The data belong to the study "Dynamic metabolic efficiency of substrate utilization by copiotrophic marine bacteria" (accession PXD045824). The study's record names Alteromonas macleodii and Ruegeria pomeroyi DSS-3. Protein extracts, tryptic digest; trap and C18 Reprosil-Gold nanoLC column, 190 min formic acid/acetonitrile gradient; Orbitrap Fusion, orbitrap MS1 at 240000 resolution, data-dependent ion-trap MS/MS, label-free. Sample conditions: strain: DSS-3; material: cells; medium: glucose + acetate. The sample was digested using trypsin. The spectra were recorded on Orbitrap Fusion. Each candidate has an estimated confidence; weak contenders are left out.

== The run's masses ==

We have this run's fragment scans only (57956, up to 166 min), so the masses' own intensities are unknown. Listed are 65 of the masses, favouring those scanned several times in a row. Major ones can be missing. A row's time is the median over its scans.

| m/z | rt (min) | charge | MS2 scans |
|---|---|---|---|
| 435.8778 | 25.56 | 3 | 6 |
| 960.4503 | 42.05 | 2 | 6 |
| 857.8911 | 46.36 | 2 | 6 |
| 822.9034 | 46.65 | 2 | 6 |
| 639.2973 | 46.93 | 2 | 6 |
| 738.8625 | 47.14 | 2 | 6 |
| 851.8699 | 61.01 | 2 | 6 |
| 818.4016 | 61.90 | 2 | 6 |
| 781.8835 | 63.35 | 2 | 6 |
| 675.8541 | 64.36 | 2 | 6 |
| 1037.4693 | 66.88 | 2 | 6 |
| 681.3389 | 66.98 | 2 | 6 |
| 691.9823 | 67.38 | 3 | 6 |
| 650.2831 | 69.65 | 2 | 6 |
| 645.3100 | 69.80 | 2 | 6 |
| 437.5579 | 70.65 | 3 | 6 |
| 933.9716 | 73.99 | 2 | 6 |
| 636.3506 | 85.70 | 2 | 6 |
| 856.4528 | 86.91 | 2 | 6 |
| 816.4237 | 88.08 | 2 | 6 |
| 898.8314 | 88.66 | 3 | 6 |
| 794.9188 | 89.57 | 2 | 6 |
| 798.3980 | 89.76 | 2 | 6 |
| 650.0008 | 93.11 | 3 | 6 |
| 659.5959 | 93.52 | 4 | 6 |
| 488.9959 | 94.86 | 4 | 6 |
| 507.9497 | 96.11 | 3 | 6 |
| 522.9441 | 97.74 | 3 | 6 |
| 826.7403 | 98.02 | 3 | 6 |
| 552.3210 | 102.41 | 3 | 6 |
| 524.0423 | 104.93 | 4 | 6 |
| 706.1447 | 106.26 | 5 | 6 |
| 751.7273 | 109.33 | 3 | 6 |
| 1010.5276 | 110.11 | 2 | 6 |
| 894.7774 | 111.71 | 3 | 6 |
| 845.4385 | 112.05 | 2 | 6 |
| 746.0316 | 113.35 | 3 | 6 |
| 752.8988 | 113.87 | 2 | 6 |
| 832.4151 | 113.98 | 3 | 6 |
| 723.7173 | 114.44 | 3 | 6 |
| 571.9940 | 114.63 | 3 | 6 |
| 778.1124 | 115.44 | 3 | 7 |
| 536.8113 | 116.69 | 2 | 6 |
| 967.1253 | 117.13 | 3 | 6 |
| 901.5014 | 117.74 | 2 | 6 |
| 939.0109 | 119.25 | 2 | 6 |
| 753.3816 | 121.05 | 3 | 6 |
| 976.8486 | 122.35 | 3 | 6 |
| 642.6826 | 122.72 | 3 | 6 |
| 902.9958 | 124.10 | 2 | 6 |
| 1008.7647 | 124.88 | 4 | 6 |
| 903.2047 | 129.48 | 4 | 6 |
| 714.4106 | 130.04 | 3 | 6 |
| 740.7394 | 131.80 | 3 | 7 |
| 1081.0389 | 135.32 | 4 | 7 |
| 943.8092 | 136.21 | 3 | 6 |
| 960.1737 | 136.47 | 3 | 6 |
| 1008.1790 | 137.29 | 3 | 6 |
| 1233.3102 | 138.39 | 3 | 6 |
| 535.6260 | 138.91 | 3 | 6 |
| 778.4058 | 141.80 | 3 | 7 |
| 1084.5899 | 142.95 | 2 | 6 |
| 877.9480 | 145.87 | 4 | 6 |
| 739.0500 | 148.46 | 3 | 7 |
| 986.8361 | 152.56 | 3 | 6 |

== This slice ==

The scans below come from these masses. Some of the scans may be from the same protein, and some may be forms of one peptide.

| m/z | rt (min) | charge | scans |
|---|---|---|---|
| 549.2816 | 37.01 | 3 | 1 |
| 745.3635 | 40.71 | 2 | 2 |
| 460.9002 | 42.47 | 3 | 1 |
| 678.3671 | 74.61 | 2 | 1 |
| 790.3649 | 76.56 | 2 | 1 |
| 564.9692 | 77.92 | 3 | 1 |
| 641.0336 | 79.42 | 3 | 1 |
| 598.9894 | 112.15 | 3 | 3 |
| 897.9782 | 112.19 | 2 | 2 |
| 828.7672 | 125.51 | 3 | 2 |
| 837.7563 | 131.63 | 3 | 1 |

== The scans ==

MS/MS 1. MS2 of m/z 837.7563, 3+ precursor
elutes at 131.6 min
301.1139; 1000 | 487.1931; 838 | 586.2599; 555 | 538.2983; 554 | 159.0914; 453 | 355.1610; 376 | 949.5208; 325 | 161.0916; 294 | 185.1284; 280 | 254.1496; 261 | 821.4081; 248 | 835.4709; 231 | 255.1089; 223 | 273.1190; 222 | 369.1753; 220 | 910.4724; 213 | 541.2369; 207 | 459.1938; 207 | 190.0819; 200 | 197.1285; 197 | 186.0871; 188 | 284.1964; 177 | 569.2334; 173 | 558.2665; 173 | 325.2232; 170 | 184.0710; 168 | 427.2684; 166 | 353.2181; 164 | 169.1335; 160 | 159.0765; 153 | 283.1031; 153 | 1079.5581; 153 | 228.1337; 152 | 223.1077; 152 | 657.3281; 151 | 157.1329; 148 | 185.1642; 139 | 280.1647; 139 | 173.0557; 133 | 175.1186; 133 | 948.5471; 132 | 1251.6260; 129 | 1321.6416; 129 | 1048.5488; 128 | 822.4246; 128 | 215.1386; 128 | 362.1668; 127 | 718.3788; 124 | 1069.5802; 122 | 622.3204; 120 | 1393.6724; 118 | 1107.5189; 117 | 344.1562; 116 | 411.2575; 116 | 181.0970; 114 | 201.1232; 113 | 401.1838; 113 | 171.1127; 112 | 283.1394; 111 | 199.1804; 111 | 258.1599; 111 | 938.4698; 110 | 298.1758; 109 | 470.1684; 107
Candidate sequences: {"DGQWVPVGVGQPTVLMDGLTVGGSAA": "90%"}
Source protein: TldD/PmbA family protein (SPO3077, Q5LNX6)
Matched peaks: 161.0916: y2+ +AA, 362.1668: y5+ +GGS, 173.0557: b2+ +DG, 301.1139: b3+ +Q, 487.1931: b4+ +W, 586.2599: b5+ +V, 938.4698: b9+, 1321.6416: b13+, 344.1562: y5-H2O+, 283.1031: b3-H2O+, 470.1684: b4-NH3+, 569.2334: b5-NH3+, 273.1190: a3+, 558.2665: a5+, 910.4724: a9+, 254.1496: internal PVG, 280.1647: internal PTV-H2O, 283.1394: internal GQP, 298.1758: internal PTV, 353.2181: internal VPVG, 411.2575: internal PTVL, 538.2983: internal PVGVGQ, 657.3281: internal PTVLMD, 159.0914: immonium W

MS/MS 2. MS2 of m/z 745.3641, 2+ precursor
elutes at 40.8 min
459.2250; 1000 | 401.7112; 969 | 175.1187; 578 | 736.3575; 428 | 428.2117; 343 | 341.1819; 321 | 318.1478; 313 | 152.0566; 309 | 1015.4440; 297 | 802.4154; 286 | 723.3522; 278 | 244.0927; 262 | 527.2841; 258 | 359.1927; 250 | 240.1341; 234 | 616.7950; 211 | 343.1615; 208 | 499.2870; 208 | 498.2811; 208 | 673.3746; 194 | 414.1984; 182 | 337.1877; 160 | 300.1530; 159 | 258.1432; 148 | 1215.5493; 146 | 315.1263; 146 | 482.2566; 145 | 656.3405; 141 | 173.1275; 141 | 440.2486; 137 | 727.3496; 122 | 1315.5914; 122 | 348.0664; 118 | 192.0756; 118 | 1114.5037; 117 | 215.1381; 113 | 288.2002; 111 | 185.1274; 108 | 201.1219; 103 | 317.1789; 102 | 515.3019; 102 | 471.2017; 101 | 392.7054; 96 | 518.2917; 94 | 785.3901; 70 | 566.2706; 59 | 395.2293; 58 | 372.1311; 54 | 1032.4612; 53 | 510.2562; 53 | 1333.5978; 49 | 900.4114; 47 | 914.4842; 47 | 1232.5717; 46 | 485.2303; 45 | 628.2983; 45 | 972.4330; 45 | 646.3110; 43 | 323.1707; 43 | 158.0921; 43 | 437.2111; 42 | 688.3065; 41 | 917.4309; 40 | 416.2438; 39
Candidate sequences: {"GSITVDDEGTPSRR": "99%"}
Source protein: TldD/PmbA family protein (SPO3077, Q5LNX6)
Matched peaks: 175.1187: y1+ +R, 515.3019: y4+ +PSR, 673.3746: y6+ +GT, 802.4154: y7+ +E, 401.7112: y7++, 917.4309: y8+ +D, 459.2250: y8++, 1032.4612: y9+ +D, 566.2706: y10++ +V, 1232.5717: y11+ +T, 616.7950: y11++, 258.1432: b3+ +GSI, 359.1927: b4+ +T, 688.3065: b7+ +VDD, 1315.5914: b13+, 158.0921: y1-NH3+, 498.2811: y4-NH3+, 656.3405: y6-NH3+, 785.3901: y7-NH3+, 392.7054: y7-H2O++, 900.4114: y8-NH3+, 1015.4440: y9-NH3+, 1114.5037: y10-NH3+, 1215.5493: y11-NH3+, 240.1341: b3-H2O+, 341.1819: b4-H2O+, 440.2486: b5-H2O+, 736.3575: precursor-H2O++, 173.1275: internal SI-CO, 201.1219: internal SI, 215.1381: internal IT, 343.1615: internal GTPS

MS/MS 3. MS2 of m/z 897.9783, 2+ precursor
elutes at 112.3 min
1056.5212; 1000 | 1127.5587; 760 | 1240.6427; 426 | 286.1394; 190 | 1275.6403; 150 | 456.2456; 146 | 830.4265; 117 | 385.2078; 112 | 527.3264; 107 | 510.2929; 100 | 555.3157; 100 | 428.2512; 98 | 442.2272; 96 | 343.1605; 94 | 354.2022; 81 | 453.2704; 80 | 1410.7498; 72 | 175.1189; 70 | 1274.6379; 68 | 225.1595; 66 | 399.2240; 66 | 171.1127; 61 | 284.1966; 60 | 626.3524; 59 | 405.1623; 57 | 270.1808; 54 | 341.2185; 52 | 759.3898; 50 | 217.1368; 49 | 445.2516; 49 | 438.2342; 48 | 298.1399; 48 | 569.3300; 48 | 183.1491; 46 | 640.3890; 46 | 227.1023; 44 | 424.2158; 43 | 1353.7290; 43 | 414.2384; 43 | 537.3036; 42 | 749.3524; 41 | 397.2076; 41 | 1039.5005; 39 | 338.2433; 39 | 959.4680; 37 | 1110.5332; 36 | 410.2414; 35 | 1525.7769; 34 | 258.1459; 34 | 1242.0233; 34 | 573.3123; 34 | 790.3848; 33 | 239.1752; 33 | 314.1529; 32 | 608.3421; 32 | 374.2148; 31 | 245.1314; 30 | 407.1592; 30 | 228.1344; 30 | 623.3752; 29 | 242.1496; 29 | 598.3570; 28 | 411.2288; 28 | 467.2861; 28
Candidate sequences: {"VGLDGLIAPEAWQAQAR": "99%"}
Source protein: TldD/PmbA family protein (SPO3077, Q5LNX6)
Matched peaks: 175.1189: y1+ +R, 374.2148: y3+ +QA, 445.2516: y4+ +A, 573.3123: y5+ +Q, 759.3898: y6+ +W, 830.4265: y7+ +A, 959.4680: y8+ +E, 1056.5212: y9+ +P, 1127.5587: y10+ +A, 1240.6427: y11+ +I, 1353.7290: y12+ +L, 1410.7498: y13+ +G, 1525.7769: y14+ +D, 270.1808: b3+ +VGL, 385.2078: b4+ +D, 442.2272: b5+ +G, 555.3157: b6+ +L, 1039.5005: y9-NH3+, 1110.5332: y10-NH3+, 424.2158: b5-H2O+, 537.3036: b6-H2O+, 171.1127: internal GL, 227.1023: internal PE, 284.1966: internal GLI, 286.1394: internal GLD, 298.1399: internal APE, 343.1605: internal GLDG, 399.2240: internal LDGL

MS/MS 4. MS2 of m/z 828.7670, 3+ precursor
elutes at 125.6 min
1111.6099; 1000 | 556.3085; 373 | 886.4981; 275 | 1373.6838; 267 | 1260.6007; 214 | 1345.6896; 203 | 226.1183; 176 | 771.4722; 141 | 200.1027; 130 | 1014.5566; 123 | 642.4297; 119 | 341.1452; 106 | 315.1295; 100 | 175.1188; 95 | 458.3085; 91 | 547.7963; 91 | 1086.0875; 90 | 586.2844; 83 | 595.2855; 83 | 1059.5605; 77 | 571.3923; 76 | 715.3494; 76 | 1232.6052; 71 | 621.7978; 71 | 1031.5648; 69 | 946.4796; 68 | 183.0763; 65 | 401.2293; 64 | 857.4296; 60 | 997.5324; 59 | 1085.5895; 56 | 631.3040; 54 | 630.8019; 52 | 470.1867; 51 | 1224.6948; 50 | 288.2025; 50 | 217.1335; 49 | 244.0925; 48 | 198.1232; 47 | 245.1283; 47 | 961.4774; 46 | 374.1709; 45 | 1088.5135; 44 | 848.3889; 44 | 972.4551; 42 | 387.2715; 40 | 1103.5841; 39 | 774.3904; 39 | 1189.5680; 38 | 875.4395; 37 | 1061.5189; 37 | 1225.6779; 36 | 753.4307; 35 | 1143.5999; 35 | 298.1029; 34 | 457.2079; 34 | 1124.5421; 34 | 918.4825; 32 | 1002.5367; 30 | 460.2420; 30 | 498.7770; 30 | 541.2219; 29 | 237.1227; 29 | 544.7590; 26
Candidate sequences: {"AQDPFRPFETALPQDEALAVLR": "99%"}
Source protein: TldD/PmbA family protein (SPO3077, Q5LNX6)
Matched peaks: 175.1188: y1+ +R, 288.2025: y2+ +L, 387.2715: y3+ +V, 458.3085: y4+ +A, 571.3923: y5+ +L, 642.4297: y6+ +A, 771.4722: y7+ +E, 886.4981: y8+ +D, 1014.5566: y9+ +Q, 1111.6099: y10+ +P, 556.3085: y10++, 1224.6948: y11+ +L, 1085.5895: y19++, 200.1027: b2+ +AQ, 315.1295: b3+ +D, 715.3494: b6+ +PFR, 1088.5135: b9+ +PFE, 544.7590: b9++, 1189.5680: b10+ +T, 595.2855: b10++, 1260.6007: b11+ +A, 630.8019: b11++, 1373.6838: b12+ +L, 997.5324: y9-NH3+, 498.7770: y9-H2O++, 547.7963: y10-NH3++, 183.0763: b2-NH3+, 298.1029: b3-NH3+, 586.2844: b10-H2O++, 621.7978: b11-H2O++, 1232.6052: a11+, 1345.6896: a12+, 198.1232: internal PQ-CO, 217.1335: internal PF-CO, 226.1183: internal PQ, 244.0925: internal QD, 245.1283: internal PF, 341.1452: internal QDP, 374.1709: internal PFE, 401.2293: internal PFR, 470.1867: internal PQDE, 541.2219: internal PQDEA, 774.3904: internal PFRPFE, 631.3040: b11++ isotope, 1086.0875: y19++ isotope

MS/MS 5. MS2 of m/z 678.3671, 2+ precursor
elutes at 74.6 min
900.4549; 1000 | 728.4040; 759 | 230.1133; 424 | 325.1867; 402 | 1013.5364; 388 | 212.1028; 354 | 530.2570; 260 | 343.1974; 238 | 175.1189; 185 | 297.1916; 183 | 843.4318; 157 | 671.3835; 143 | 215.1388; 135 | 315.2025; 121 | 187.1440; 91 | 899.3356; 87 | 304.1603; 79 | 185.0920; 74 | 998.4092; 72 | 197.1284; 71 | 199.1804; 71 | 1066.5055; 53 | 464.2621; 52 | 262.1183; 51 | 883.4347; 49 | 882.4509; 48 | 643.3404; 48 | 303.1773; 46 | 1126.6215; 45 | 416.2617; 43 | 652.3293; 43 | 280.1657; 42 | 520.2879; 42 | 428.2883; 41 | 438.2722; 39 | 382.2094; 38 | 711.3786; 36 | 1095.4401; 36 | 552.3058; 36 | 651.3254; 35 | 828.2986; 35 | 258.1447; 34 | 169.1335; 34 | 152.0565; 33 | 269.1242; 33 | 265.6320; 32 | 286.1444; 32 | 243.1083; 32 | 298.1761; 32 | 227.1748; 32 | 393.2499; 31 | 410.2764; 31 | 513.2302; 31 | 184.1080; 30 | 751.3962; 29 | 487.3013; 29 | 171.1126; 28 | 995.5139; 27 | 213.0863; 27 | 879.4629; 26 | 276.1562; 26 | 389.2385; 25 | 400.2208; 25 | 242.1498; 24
Candidate sequences: {"GATLIGDGPSALQR": "99%"}
Source protein: TldD/PmbA family protein (SPO3077, Q5LNX6)
Matched peaks: 175.1189: y1+ +R, 303.1773: y2+ +Q, 416.2617: y3+ +L, 487.3013: y4+ +A, 671.3835: y6+ +PS, 728.4040: y7+ +G, 843.4318: y8+ +D, 900.4549: y9+ +G, 1013.5364: y10+ +I, 1126.6215: y11+ +L, 230.1133: b3+ +GAT, 343.1974: b4+ +L, 711.3786: y7-NH3+, 882.4509: y9-H2O+, 883.4347: y9-NH3+, 212.1028: b3-H2O+, 325.1867: b4-H2O+, 438.2722: b5-H2O+, 315.2025: a4+, 171.1126: internal IG, 185.0920: internal PS, 187.1440: internal TL-CO, 197.1284: internal TL-H2O, 199.1804: internal LI-CO, 215.1388: internal TL, 227.1748: internal LI, 242.1498: internal LQ, 400.2208: internal SALQ
Likely also present: TDETHDEAVFNQIPEER (3+, m/z 677.31): 304.1603: y2+, 530.2570: y4+, 643.3404: y5+, 828.2986: b7+, 899.3356: b8+, 998.4092: b9+

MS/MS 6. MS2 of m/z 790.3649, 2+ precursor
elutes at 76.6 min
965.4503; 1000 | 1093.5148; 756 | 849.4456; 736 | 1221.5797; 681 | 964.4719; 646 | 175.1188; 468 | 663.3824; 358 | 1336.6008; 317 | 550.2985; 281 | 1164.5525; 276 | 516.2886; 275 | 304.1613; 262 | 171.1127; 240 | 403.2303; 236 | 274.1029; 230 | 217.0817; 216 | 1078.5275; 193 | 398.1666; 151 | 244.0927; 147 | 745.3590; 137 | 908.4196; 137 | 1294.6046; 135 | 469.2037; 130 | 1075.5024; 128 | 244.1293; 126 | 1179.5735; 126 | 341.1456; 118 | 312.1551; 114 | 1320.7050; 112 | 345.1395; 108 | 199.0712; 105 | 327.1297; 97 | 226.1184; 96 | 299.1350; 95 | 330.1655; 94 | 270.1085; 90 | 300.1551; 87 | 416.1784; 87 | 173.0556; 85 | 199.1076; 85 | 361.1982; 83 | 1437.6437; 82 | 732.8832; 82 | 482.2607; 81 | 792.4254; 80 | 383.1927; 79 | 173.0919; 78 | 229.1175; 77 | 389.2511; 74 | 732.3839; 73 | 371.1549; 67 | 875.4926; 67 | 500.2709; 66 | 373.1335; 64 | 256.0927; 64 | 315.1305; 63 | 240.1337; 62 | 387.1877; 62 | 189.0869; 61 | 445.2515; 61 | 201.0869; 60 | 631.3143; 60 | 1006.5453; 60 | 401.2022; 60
Candidate sequences: {"AATDGAEDGELFVER": "99%"}
Source protein: TldD/PmbA family protein (SPO3077, Q5LNX6)
Matched peaks: 175.1188: y1+ +R, 304.1613: y2+ +E, 403.2303: y3+ +V, 550.2985: y4+ +F, 663.3824: y5+ +L, 792.4254: y6+ +E, 849.4456: y7+ +G, 964.4719: y8+ +D, 1093.5148: y9+ +E, 1164.5525: y10+ +A, 1221.5797: y11+ +G, 1336.6008: y12+ +D, 1437.6437: y13+ +T, 244.1293: b3+ +AAT, 416.1784: b5+ +DG, 1075.5024: y9-H2O+, 226.1184: b3-H2O+, 341.1456: b4-H2O+, 398.1666: b5-H2O+, 469.2037: b6-H2O+, 173.0556: internal DG, 173.0919: internal AT, 189.0869: internal TD-CO, 199.0712: internal TD-H2O, 201.0869: internal AE, 217.0817: internal TD, 229.1175: internal VE, 244.0927: internal DGA, 256.0927: internal TDG-H2O, 274.1029: internal TDG, 300.1551: internal GEL, 345.1395: internal ATDG, 373.1335: internal DGAE
Likely also present: VALDTIGYNDAGNVR (2+, m/z 789.40): 171.1127: b2+, 445.2515: y4+, 500.2709: b5+, 516.2886: y5+, 631.3143: y6+, 745.3590: y7+, 908.4196: y8+, 1078.5275: y10+, 1179.5735: y11+, 1294.6046: y12+

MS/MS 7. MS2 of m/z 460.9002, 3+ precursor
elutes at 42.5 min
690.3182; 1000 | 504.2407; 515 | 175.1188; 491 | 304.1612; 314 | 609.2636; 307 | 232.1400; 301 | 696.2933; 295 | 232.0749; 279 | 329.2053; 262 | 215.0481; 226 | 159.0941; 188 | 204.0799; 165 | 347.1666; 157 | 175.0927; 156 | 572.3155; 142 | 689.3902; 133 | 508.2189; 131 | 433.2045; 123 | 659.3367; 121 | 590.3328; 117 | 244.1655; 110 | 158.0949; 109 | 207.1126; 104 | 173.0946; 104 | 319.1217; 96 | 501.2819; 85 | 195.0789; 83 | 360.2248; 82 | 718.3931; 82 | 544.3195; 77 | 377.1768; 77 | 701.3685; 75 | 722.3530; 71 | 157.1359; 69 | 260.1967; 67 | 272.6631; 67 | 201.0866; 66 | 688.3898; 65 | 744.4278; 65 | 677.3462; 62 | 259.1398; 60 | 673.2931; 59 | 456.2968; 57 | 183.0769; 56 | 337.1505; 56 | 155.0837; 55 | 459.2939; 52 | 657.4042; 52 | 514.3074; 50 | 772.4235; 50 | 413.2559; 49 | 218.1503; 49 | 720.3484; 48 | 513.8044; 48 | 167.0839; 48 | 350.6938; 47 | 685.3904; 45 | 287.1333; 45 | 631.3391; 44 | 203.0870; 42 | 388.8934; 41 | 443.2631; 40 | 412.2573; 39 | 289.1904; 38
Candidate sequences: {"RKSEALSFDDGR": "99%"}
Source protein: TldD/PmbA family protein (SPO3077, Q5LNX6)
Matched peaks: 175.1188: y1+ +R, 232.1400: y2+ +G, 347.1666: y3+ +D, 609.2636: y5+ +FD, 696.2933: y6+ +S, 501.2819: b4+, 572.3155: b5+ +A, 685.3904: b6+ +L, 772.4235: b7+ +S, 158.0949: y1-NH3+, 544.3195: a5+, 657.4042: a6+
Likely also present: AMQMVAAAK (2+, m/z 460.74): 218.1503: y2+, 360.2248: y4+, 459.2939: y5+, 590.3328: y6+, 718.3931: y7+

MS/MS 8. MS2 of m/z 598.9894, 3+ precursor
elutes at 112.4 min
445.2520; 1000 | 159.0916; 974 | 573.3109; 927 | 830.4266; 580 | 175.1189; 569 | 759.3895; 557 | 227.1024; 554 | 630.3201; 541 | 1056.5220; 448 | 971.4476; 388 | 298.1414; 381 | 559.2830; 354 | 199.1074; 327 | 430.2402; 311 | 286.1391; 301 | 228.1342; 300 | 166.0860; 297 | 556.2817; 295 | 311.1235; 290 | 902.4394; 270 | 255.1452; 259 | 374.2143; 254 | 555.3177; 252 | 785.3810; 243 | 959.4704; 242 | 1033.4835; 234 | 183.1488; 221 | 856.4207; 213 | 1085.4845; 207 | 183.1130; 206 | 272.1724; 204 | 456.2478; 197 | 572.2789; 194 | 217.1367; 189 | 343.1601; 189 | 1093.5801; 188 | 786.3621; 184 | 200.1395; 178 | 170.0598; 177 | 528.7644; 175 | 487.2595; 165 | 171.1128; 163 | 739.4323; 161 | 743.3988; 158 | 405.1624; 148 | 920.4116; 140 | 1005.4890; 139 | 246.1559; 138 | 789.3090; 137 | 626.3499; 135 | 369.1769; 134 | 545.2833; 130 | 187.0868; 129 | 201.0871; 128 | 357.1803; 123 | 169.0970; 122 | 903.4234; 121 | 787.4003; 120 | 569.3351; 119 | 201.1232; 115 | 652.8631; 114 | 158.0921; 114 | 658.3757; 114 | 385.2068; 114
Same neutral mass as scan 3, in a different charge state and at about the same time. Shared peaks include scan 3's y1+, y3+, y4+, y5+, y6+, y7+, y8+ and y9+.
Candidate sequences: {"VGLDGLIAPEAWQAQAR": "99%"}
Source protein: TldD/PmbA family protein (SPO3077, Q5LNX6)
Matched peaks: 175.1189: y1+ +R, 246.1559: y2+ +A, 374.2143: y3+ +Q, 445.2520: y4+ +A, 573.3109: y5+ +Q, 759.3895: y6+ +W, 830.4266: y7+ +A, 959.4704: y8+ +E, 1056.5220: y9+ +P, 528.7644: y9++, 385.2068: b4+, 555.3177: b6+ +GL, 739.4323: b8+ +IA, 158.0921: y1-NH3+, 556.2817: y5-NH3+, 286.1391: internal GLD, 298.1414: internal APE, 343.1601: internal GLDG, 369.1769: internal APEA, 159.0916: immonium W

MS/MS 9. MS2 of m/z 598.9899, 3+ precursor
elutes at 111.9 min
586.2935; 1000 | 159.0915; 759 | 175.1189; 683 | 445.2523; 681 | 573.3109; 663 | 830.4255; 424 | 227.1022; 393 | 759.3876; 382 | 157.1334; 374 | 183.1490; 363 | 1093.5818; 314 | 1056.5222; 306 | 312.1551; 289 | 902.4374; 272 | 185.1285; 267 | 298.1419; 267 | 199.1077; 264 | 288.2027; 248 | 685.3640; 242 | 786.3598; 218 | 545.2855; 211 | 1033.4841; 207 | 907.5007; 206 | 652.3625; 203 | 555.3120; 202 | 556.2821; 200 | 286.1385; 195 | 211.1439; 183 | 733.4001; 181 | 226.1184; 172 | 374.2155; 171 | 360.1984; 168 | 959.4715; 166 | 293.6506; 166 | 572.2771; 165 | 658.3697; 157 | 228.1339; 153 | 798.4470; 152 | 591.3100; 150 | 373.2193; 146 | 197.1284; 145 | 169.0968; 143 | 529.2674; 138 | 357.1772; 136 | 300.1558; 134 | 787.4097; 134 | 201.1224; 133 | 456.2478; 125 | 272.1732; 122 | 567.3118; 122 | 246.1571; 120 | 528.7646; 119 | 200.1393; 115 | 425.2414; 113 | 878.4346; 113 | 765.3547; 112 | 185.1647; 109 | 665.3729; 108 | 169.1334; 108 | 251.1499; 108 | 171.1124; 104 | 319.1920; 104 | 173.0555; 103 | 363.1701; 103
The same precursor as scan 8. Recurring here: scan 8's y3+, y4+, y5+, y6+, y7+, y8+, y9+ and y9++.
Candidate sequences: {"VGLDGLIAPEAWQAQAR": "99%"}
Source protein: TldD/PmbA family protein (SPO3077, Q5LNX6)
Matched peaks: 175.1189: y1+ +R, 246.1571: y2+ +A, 374.2155: y3+ +Q, 445.2523: y4+ +A, 573.3109: y5+ +Q, 759.3876: y6+ +W, 830.4255: y7+ +A, 959.4715: y8+ +E, 1056.5222: y9+ +P, 528.7646: y9++, 555.3120: b6+, 556.2821: y5-NH3+, 286.1385: internal GLD, 298.1419: internal APE, 159.0915: immonium W, 529.2674: y9++ isotope
Likely also present: ALDGAPVDLAALVPEGQR (3+, m/z 597.99): 185.1285: b2+, 300.1558: b3+, 357.1772: b4+, 360.1984: y3+, 586.2935: y5+, 685.3640: y6+, 798.4470: y7+

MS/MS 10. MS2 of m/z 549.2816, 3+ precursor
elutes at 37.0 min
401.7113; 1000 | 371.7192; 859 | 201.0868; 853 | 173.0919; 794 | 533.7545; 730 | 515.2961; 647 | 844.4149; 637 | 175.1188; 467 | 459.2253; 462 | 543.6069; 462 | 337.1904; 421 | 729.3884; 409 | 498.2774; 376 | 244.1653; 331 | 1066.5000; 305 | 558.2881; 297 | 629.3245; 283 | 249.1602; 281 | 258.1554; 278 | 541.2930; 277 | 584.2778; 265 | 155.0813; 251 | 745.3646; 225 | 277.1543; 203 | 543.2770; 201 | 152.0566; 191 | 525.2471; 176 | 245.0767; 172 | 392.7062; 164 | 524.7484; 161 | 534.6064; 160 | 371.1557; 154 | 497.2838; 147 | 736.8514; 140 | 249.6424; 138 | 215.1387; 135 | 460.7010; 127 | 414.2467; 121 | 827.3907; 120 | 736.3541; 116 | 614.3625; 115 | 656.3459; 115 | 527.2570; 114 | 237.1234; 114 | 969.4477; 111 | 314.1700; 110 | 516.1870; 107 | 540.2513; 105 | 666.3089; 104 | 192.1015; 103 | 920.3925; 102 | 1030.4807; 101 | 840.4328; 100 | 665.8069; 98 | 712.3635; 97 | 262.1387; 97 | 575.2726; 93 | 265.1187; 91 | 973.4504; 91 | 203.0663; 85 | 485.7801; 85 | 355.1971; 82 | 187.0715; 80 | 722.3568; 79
Compared with scan 2, this peptide measures about 156.11 Da heavier. The peaks in common include scan 2's y1+, y7++ and y8++. Moved by the same mass: that scan's b3+ to 414.2467 (b4+ here), b4+ to 515.2961 (b5+ here), b7+ to 844.4149 (b8+ here).
Candidate sequences: {"RGSITVDDEGTPSRR": "99%"}
Source protein: TldD/PmbA family protein (SPO3077, Q5LNX6)
Matched peaks: 175.1188: y1+ +R, 337.1904: y6++, 401.7113: y7++ +E, 459.2253: y8++ +D, 745.3646: y14++, 414.2467: b4+, 515.2961: b5+ +T, 614.3625: b6+ +V, 729.3884: b7+ +D, 844.4149: b8+ +D, 973.4504: b9+ +E, 1030.4807: b10+ +G, 736.3541: b14++, 498.2774: y4-NH3+, 249.6424: y4-NH3++, 656.3459: y6-NH3+, 392.7062: y7-H2O++, 736.8514: y14-NH3++, 497.2838: b5-H2O+, 712.3635: b7-NH3+, 827.3907: b8-NH3+, 543.2770: precursor-H2O+++, 543.6069: precursor-NH3+++, 187.0715: internal EG, 215.1387: internal IT, 245.0767: internal DE

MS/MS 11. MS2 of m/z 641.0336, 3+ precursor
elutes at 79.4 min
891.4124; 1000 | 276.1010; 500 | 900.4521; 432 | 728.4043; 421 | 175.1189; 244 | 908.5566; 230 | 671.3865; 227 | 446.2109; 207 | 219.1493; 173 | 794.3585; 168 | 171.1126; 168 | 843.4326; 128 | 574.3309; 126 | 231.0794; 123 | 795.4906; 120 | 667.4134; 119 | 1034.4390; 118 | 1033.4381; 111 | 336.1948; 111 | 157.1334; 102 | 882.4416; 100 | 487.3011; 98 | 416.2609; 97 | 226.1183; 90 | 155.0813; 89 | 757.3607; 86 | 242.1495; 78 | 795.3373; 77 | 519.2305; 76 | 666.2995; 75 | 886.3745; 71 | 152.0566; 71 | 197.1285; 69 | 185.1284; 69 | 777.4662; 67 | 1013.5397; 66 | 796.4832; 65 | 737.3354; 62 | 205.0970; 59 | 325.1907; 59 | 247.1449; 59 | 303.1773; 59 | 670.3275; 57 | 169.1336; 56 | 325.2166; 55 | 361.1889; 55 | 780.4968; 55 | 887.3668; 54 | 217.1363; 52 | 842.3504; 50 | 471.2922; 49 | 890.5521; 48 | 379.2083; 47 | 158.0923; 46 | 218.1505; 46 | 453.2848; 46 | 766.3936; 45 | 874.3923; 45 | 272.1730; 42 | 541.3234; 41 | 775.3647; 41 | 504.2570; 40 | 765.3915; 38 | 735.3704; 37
Relative to scan 5, the neutral mass is about 565.36 Da heavier. Recurring here: scan 5's y2+, y3+, y4+, y6+, y7+, y8+, y9+ and y10+. Shifted by that mass: that scan's b4+ to 908.5566 (b10+ here).
Candidate sequences: {"IGAPVKGATLIGDGPSALQR": "99%"}
Source protein: TldD/PmbA family protein (SPO3077, Q5LNX6)
Matched peaks: 175.1189: y1+ +R, 303.1773: y2+ +Q, 416.2609: y3+ +L, 487.3011: y4+ +A, 574.3309: y5+ +S, 671.3865: y6+ +P, 336.1948: y6++, 728.4043: y7+ +G, 843.4326: y8+ +D, 900.4521: y9+ +G, 1013.5397: y10+ +I, 171.1126: b2+ +IG, 242.1495: b3+ +A, 908.5566: b10+, 158.0923: y1-NH3+, 882.4416: y9-H2O+, 777.4662: b9-H2O+, 890.5521: b10-H2O+, 226.1183: internal GAP, 453.2848: internal PVKGA
Likely also present: SGMIPGAFSC(+57.02)PR (2+, m/z 640.30): 272.1730: y2+, 276.1010: b3+, 519.2305: y4+, 666.2995: y5+, 737.3354: y6+, 794.3585: y7+, 891.4124: y8+

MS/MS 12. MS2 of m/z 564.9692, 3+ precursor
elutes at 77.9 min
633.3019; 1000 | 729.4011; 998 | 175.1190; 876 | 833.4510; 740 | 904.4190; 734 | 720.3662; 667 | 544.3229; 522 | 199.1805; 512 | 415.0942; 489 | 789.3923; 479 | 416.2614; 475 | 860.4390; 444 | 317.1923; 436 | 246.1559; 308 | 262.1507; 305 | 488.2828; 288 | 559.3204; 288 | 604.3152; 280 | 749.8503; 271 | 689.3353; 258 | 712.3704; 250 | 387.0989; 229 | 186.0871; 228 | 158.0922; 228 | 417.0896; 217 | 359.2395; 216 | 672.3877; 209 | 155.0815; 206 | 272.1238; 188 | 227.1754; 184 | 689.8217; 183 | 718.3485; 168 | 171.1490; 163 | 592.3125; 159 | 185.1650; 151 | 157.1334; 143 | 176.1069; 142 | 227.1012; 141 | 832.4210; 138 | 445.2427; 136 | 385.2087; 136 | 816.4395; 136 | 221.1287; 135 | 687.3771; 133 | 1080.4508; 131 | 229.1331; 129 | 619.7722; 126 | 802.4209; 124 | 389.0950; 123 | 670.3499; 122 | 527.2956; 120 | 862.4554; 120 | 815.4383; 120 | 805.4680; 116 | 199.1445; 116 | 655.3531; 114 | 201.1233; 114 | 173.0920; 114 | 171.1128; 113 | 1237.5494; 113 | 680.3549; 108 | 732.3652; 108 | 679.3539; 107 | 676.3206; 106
Candidate sequences: {"KGTSAFAGLMGQQVAAR": "90%"}
Source protein: TldD/PmbA family protein (SPO3077, Q5LNX6)
Matched peaks: 175.1190: y1+ +R, 246.1559: y2+ +A, 317.1923: y3+ +A, 416.2614: y4+ +V, 544.3229: y5+ +Q, 729.4011: y7+ +GQ, 860.4390: y8+ +M, 445.2427: b5+, 592.3125: b6+ +F, 720.3662: b8+ +AG, 833.4510: b9+ +L, 158.0922: y1-NH3+, 229.1331: y2-NH3+, 527.2956: y5-NH3+, 655.3531: y6-NH3+, 712.3704: y7-NH3+, 815.4383: b9-H2O+, 171.1128: internal GL, 186.0871: internal GQ

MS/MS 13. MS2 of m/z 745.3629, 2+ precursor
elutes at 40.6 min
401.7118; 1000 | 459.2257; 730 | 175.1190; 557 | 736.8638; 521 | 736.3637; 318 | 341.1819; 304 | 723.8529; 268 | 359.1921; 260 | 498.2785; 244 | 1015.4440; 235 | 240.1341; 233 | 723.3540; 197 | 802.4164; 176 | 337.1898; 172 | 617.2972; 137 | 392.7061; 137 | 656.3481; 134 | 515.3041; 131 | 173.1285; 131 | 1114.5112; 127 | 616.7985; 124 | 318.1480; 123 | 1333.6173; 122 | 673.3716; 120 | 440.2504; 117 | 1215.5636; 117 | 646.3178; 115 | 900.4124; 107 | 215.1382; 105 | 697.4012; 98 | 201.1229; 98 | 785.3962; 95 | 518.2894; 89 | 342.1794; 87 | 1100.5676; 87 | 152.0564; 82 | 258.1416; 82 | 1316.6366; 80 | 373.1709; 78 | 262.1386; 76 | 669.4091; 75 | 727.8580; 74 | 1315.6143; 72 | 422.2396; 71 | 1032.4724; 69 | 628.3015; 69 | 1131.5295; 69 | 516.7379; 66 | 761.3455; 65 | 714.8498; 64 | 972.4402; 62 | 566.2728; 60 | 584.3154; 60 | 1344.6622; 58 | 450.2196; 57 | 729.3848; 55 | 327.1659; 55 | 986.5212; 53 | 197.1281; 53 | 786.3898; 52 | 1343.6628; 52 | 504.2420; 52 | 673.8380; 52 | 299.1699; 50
The same precursor as scan 2 and at about the same time. Shared peaks include that scan's y4+, y6+, y7+, y7++, y8++, y9+, y10++ and y11++.
Candidate sequences: {"GSITVDDEGTPSRR": "99%"}
Source protein: TldD/PmbA family protein (SPO3077, Q5LNX6)
Matched peaks: 175.1190: y1+ +R, 515.3041: y4+ +PSR, 673.3716: y6+ +GT, 802.4164: y7+ +E, 401.7118: y7++, 459.2257: y8++ +D, 1032.4724: y9+ +D, 516.7379: y9++, 1131.5295: y10+ +V, 566.2728: y10++, 616.7985: y11++ +T, 258.1416: b3+ +GSI, 359.1921: b4+ +T, 1315.6143: b13+, 498.2785: y4-NH3+, 656.3481: y6-NH3+, 785.3962: y7-NH3+, 392.7061: y7-H2O++, 900.4124: y8-NH3+, 450.2196: y8-H2O++, 1015.4440: y9-NH3+, 1114.5112: y10-NH3+, 1215.5636: y11-NH3+, 240.1341: b3-H2O+, 341.1819: b4-H2O+, 440.2504: b5-H2O+, 736.3637: precursor-H2O++, 173.1285: internal SI-CO, 197.1281: internal IT-H2O, 201.1229: internal SI, 215.1382: internal IT, 617.2972: y11++ isotope, 736.8638: precursor-H2O++ isotope

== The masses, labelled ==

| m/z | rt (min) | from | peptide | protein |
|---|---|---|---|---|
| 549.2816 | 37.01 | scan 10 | RGSITVDDEGTPSRR | TldD/PmbA family protein (Q5LNX6) |
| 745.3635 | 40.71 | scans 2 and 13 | GSITVDDEGTPSRR | TldD/PmbA family protein (Q5LNX6) |
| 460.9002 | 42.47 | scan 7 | RKSEALSFDDGR | TldD/PmbA family protein (Q5LNX6) |
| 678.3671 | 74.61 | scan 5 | GATLIGDGPSALQR | TldD/PmbA family protein (Q5LNX6) |
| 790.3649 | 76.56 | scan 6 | AATDGAEDGELFVER | TldD/PmbA family protein (Q5LNX6) |
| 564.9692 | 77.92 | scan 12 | KGTSAFAGLMGQQVAAR | TldD/PmbA family protein (Q5LNX6) |
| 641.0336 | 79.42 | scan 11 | IGAPVKGATLIGDGPSALQR | TldD/PmbA family protein (Q5LNX6) |
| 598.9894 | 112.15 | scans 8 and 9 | VGLDGLIAPEAWQAQAR | TldD/PmbA family protein (Q5LNX6) |
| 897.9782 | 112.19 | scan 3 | VGLDGLIAPEAWQAQAR | TldD/PmbA family protein (Q5LNX6) |
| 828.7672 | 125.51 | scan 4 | AQDPFRPFETALPQDEALAVLR | TldD/PmbA family protein (Q5LNX6) |
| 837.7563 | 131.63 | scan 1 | DGQWVPVGVGQPTVLMDGLTVGGSAA | TldD/PmbA family protein (Q5LNX6) |

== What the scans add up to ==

- Scans 1, 2, 3, 4, 5, 6, 7, 8, 9, 10, 11, 12 and 13: 10 peptides of TldD/PmbA family protein (SPO3077, Q5LNX6). These scans cover residues 2-50, 203-219, 267-283, 297-311, 409-428 and 448-473 of its 473 residues.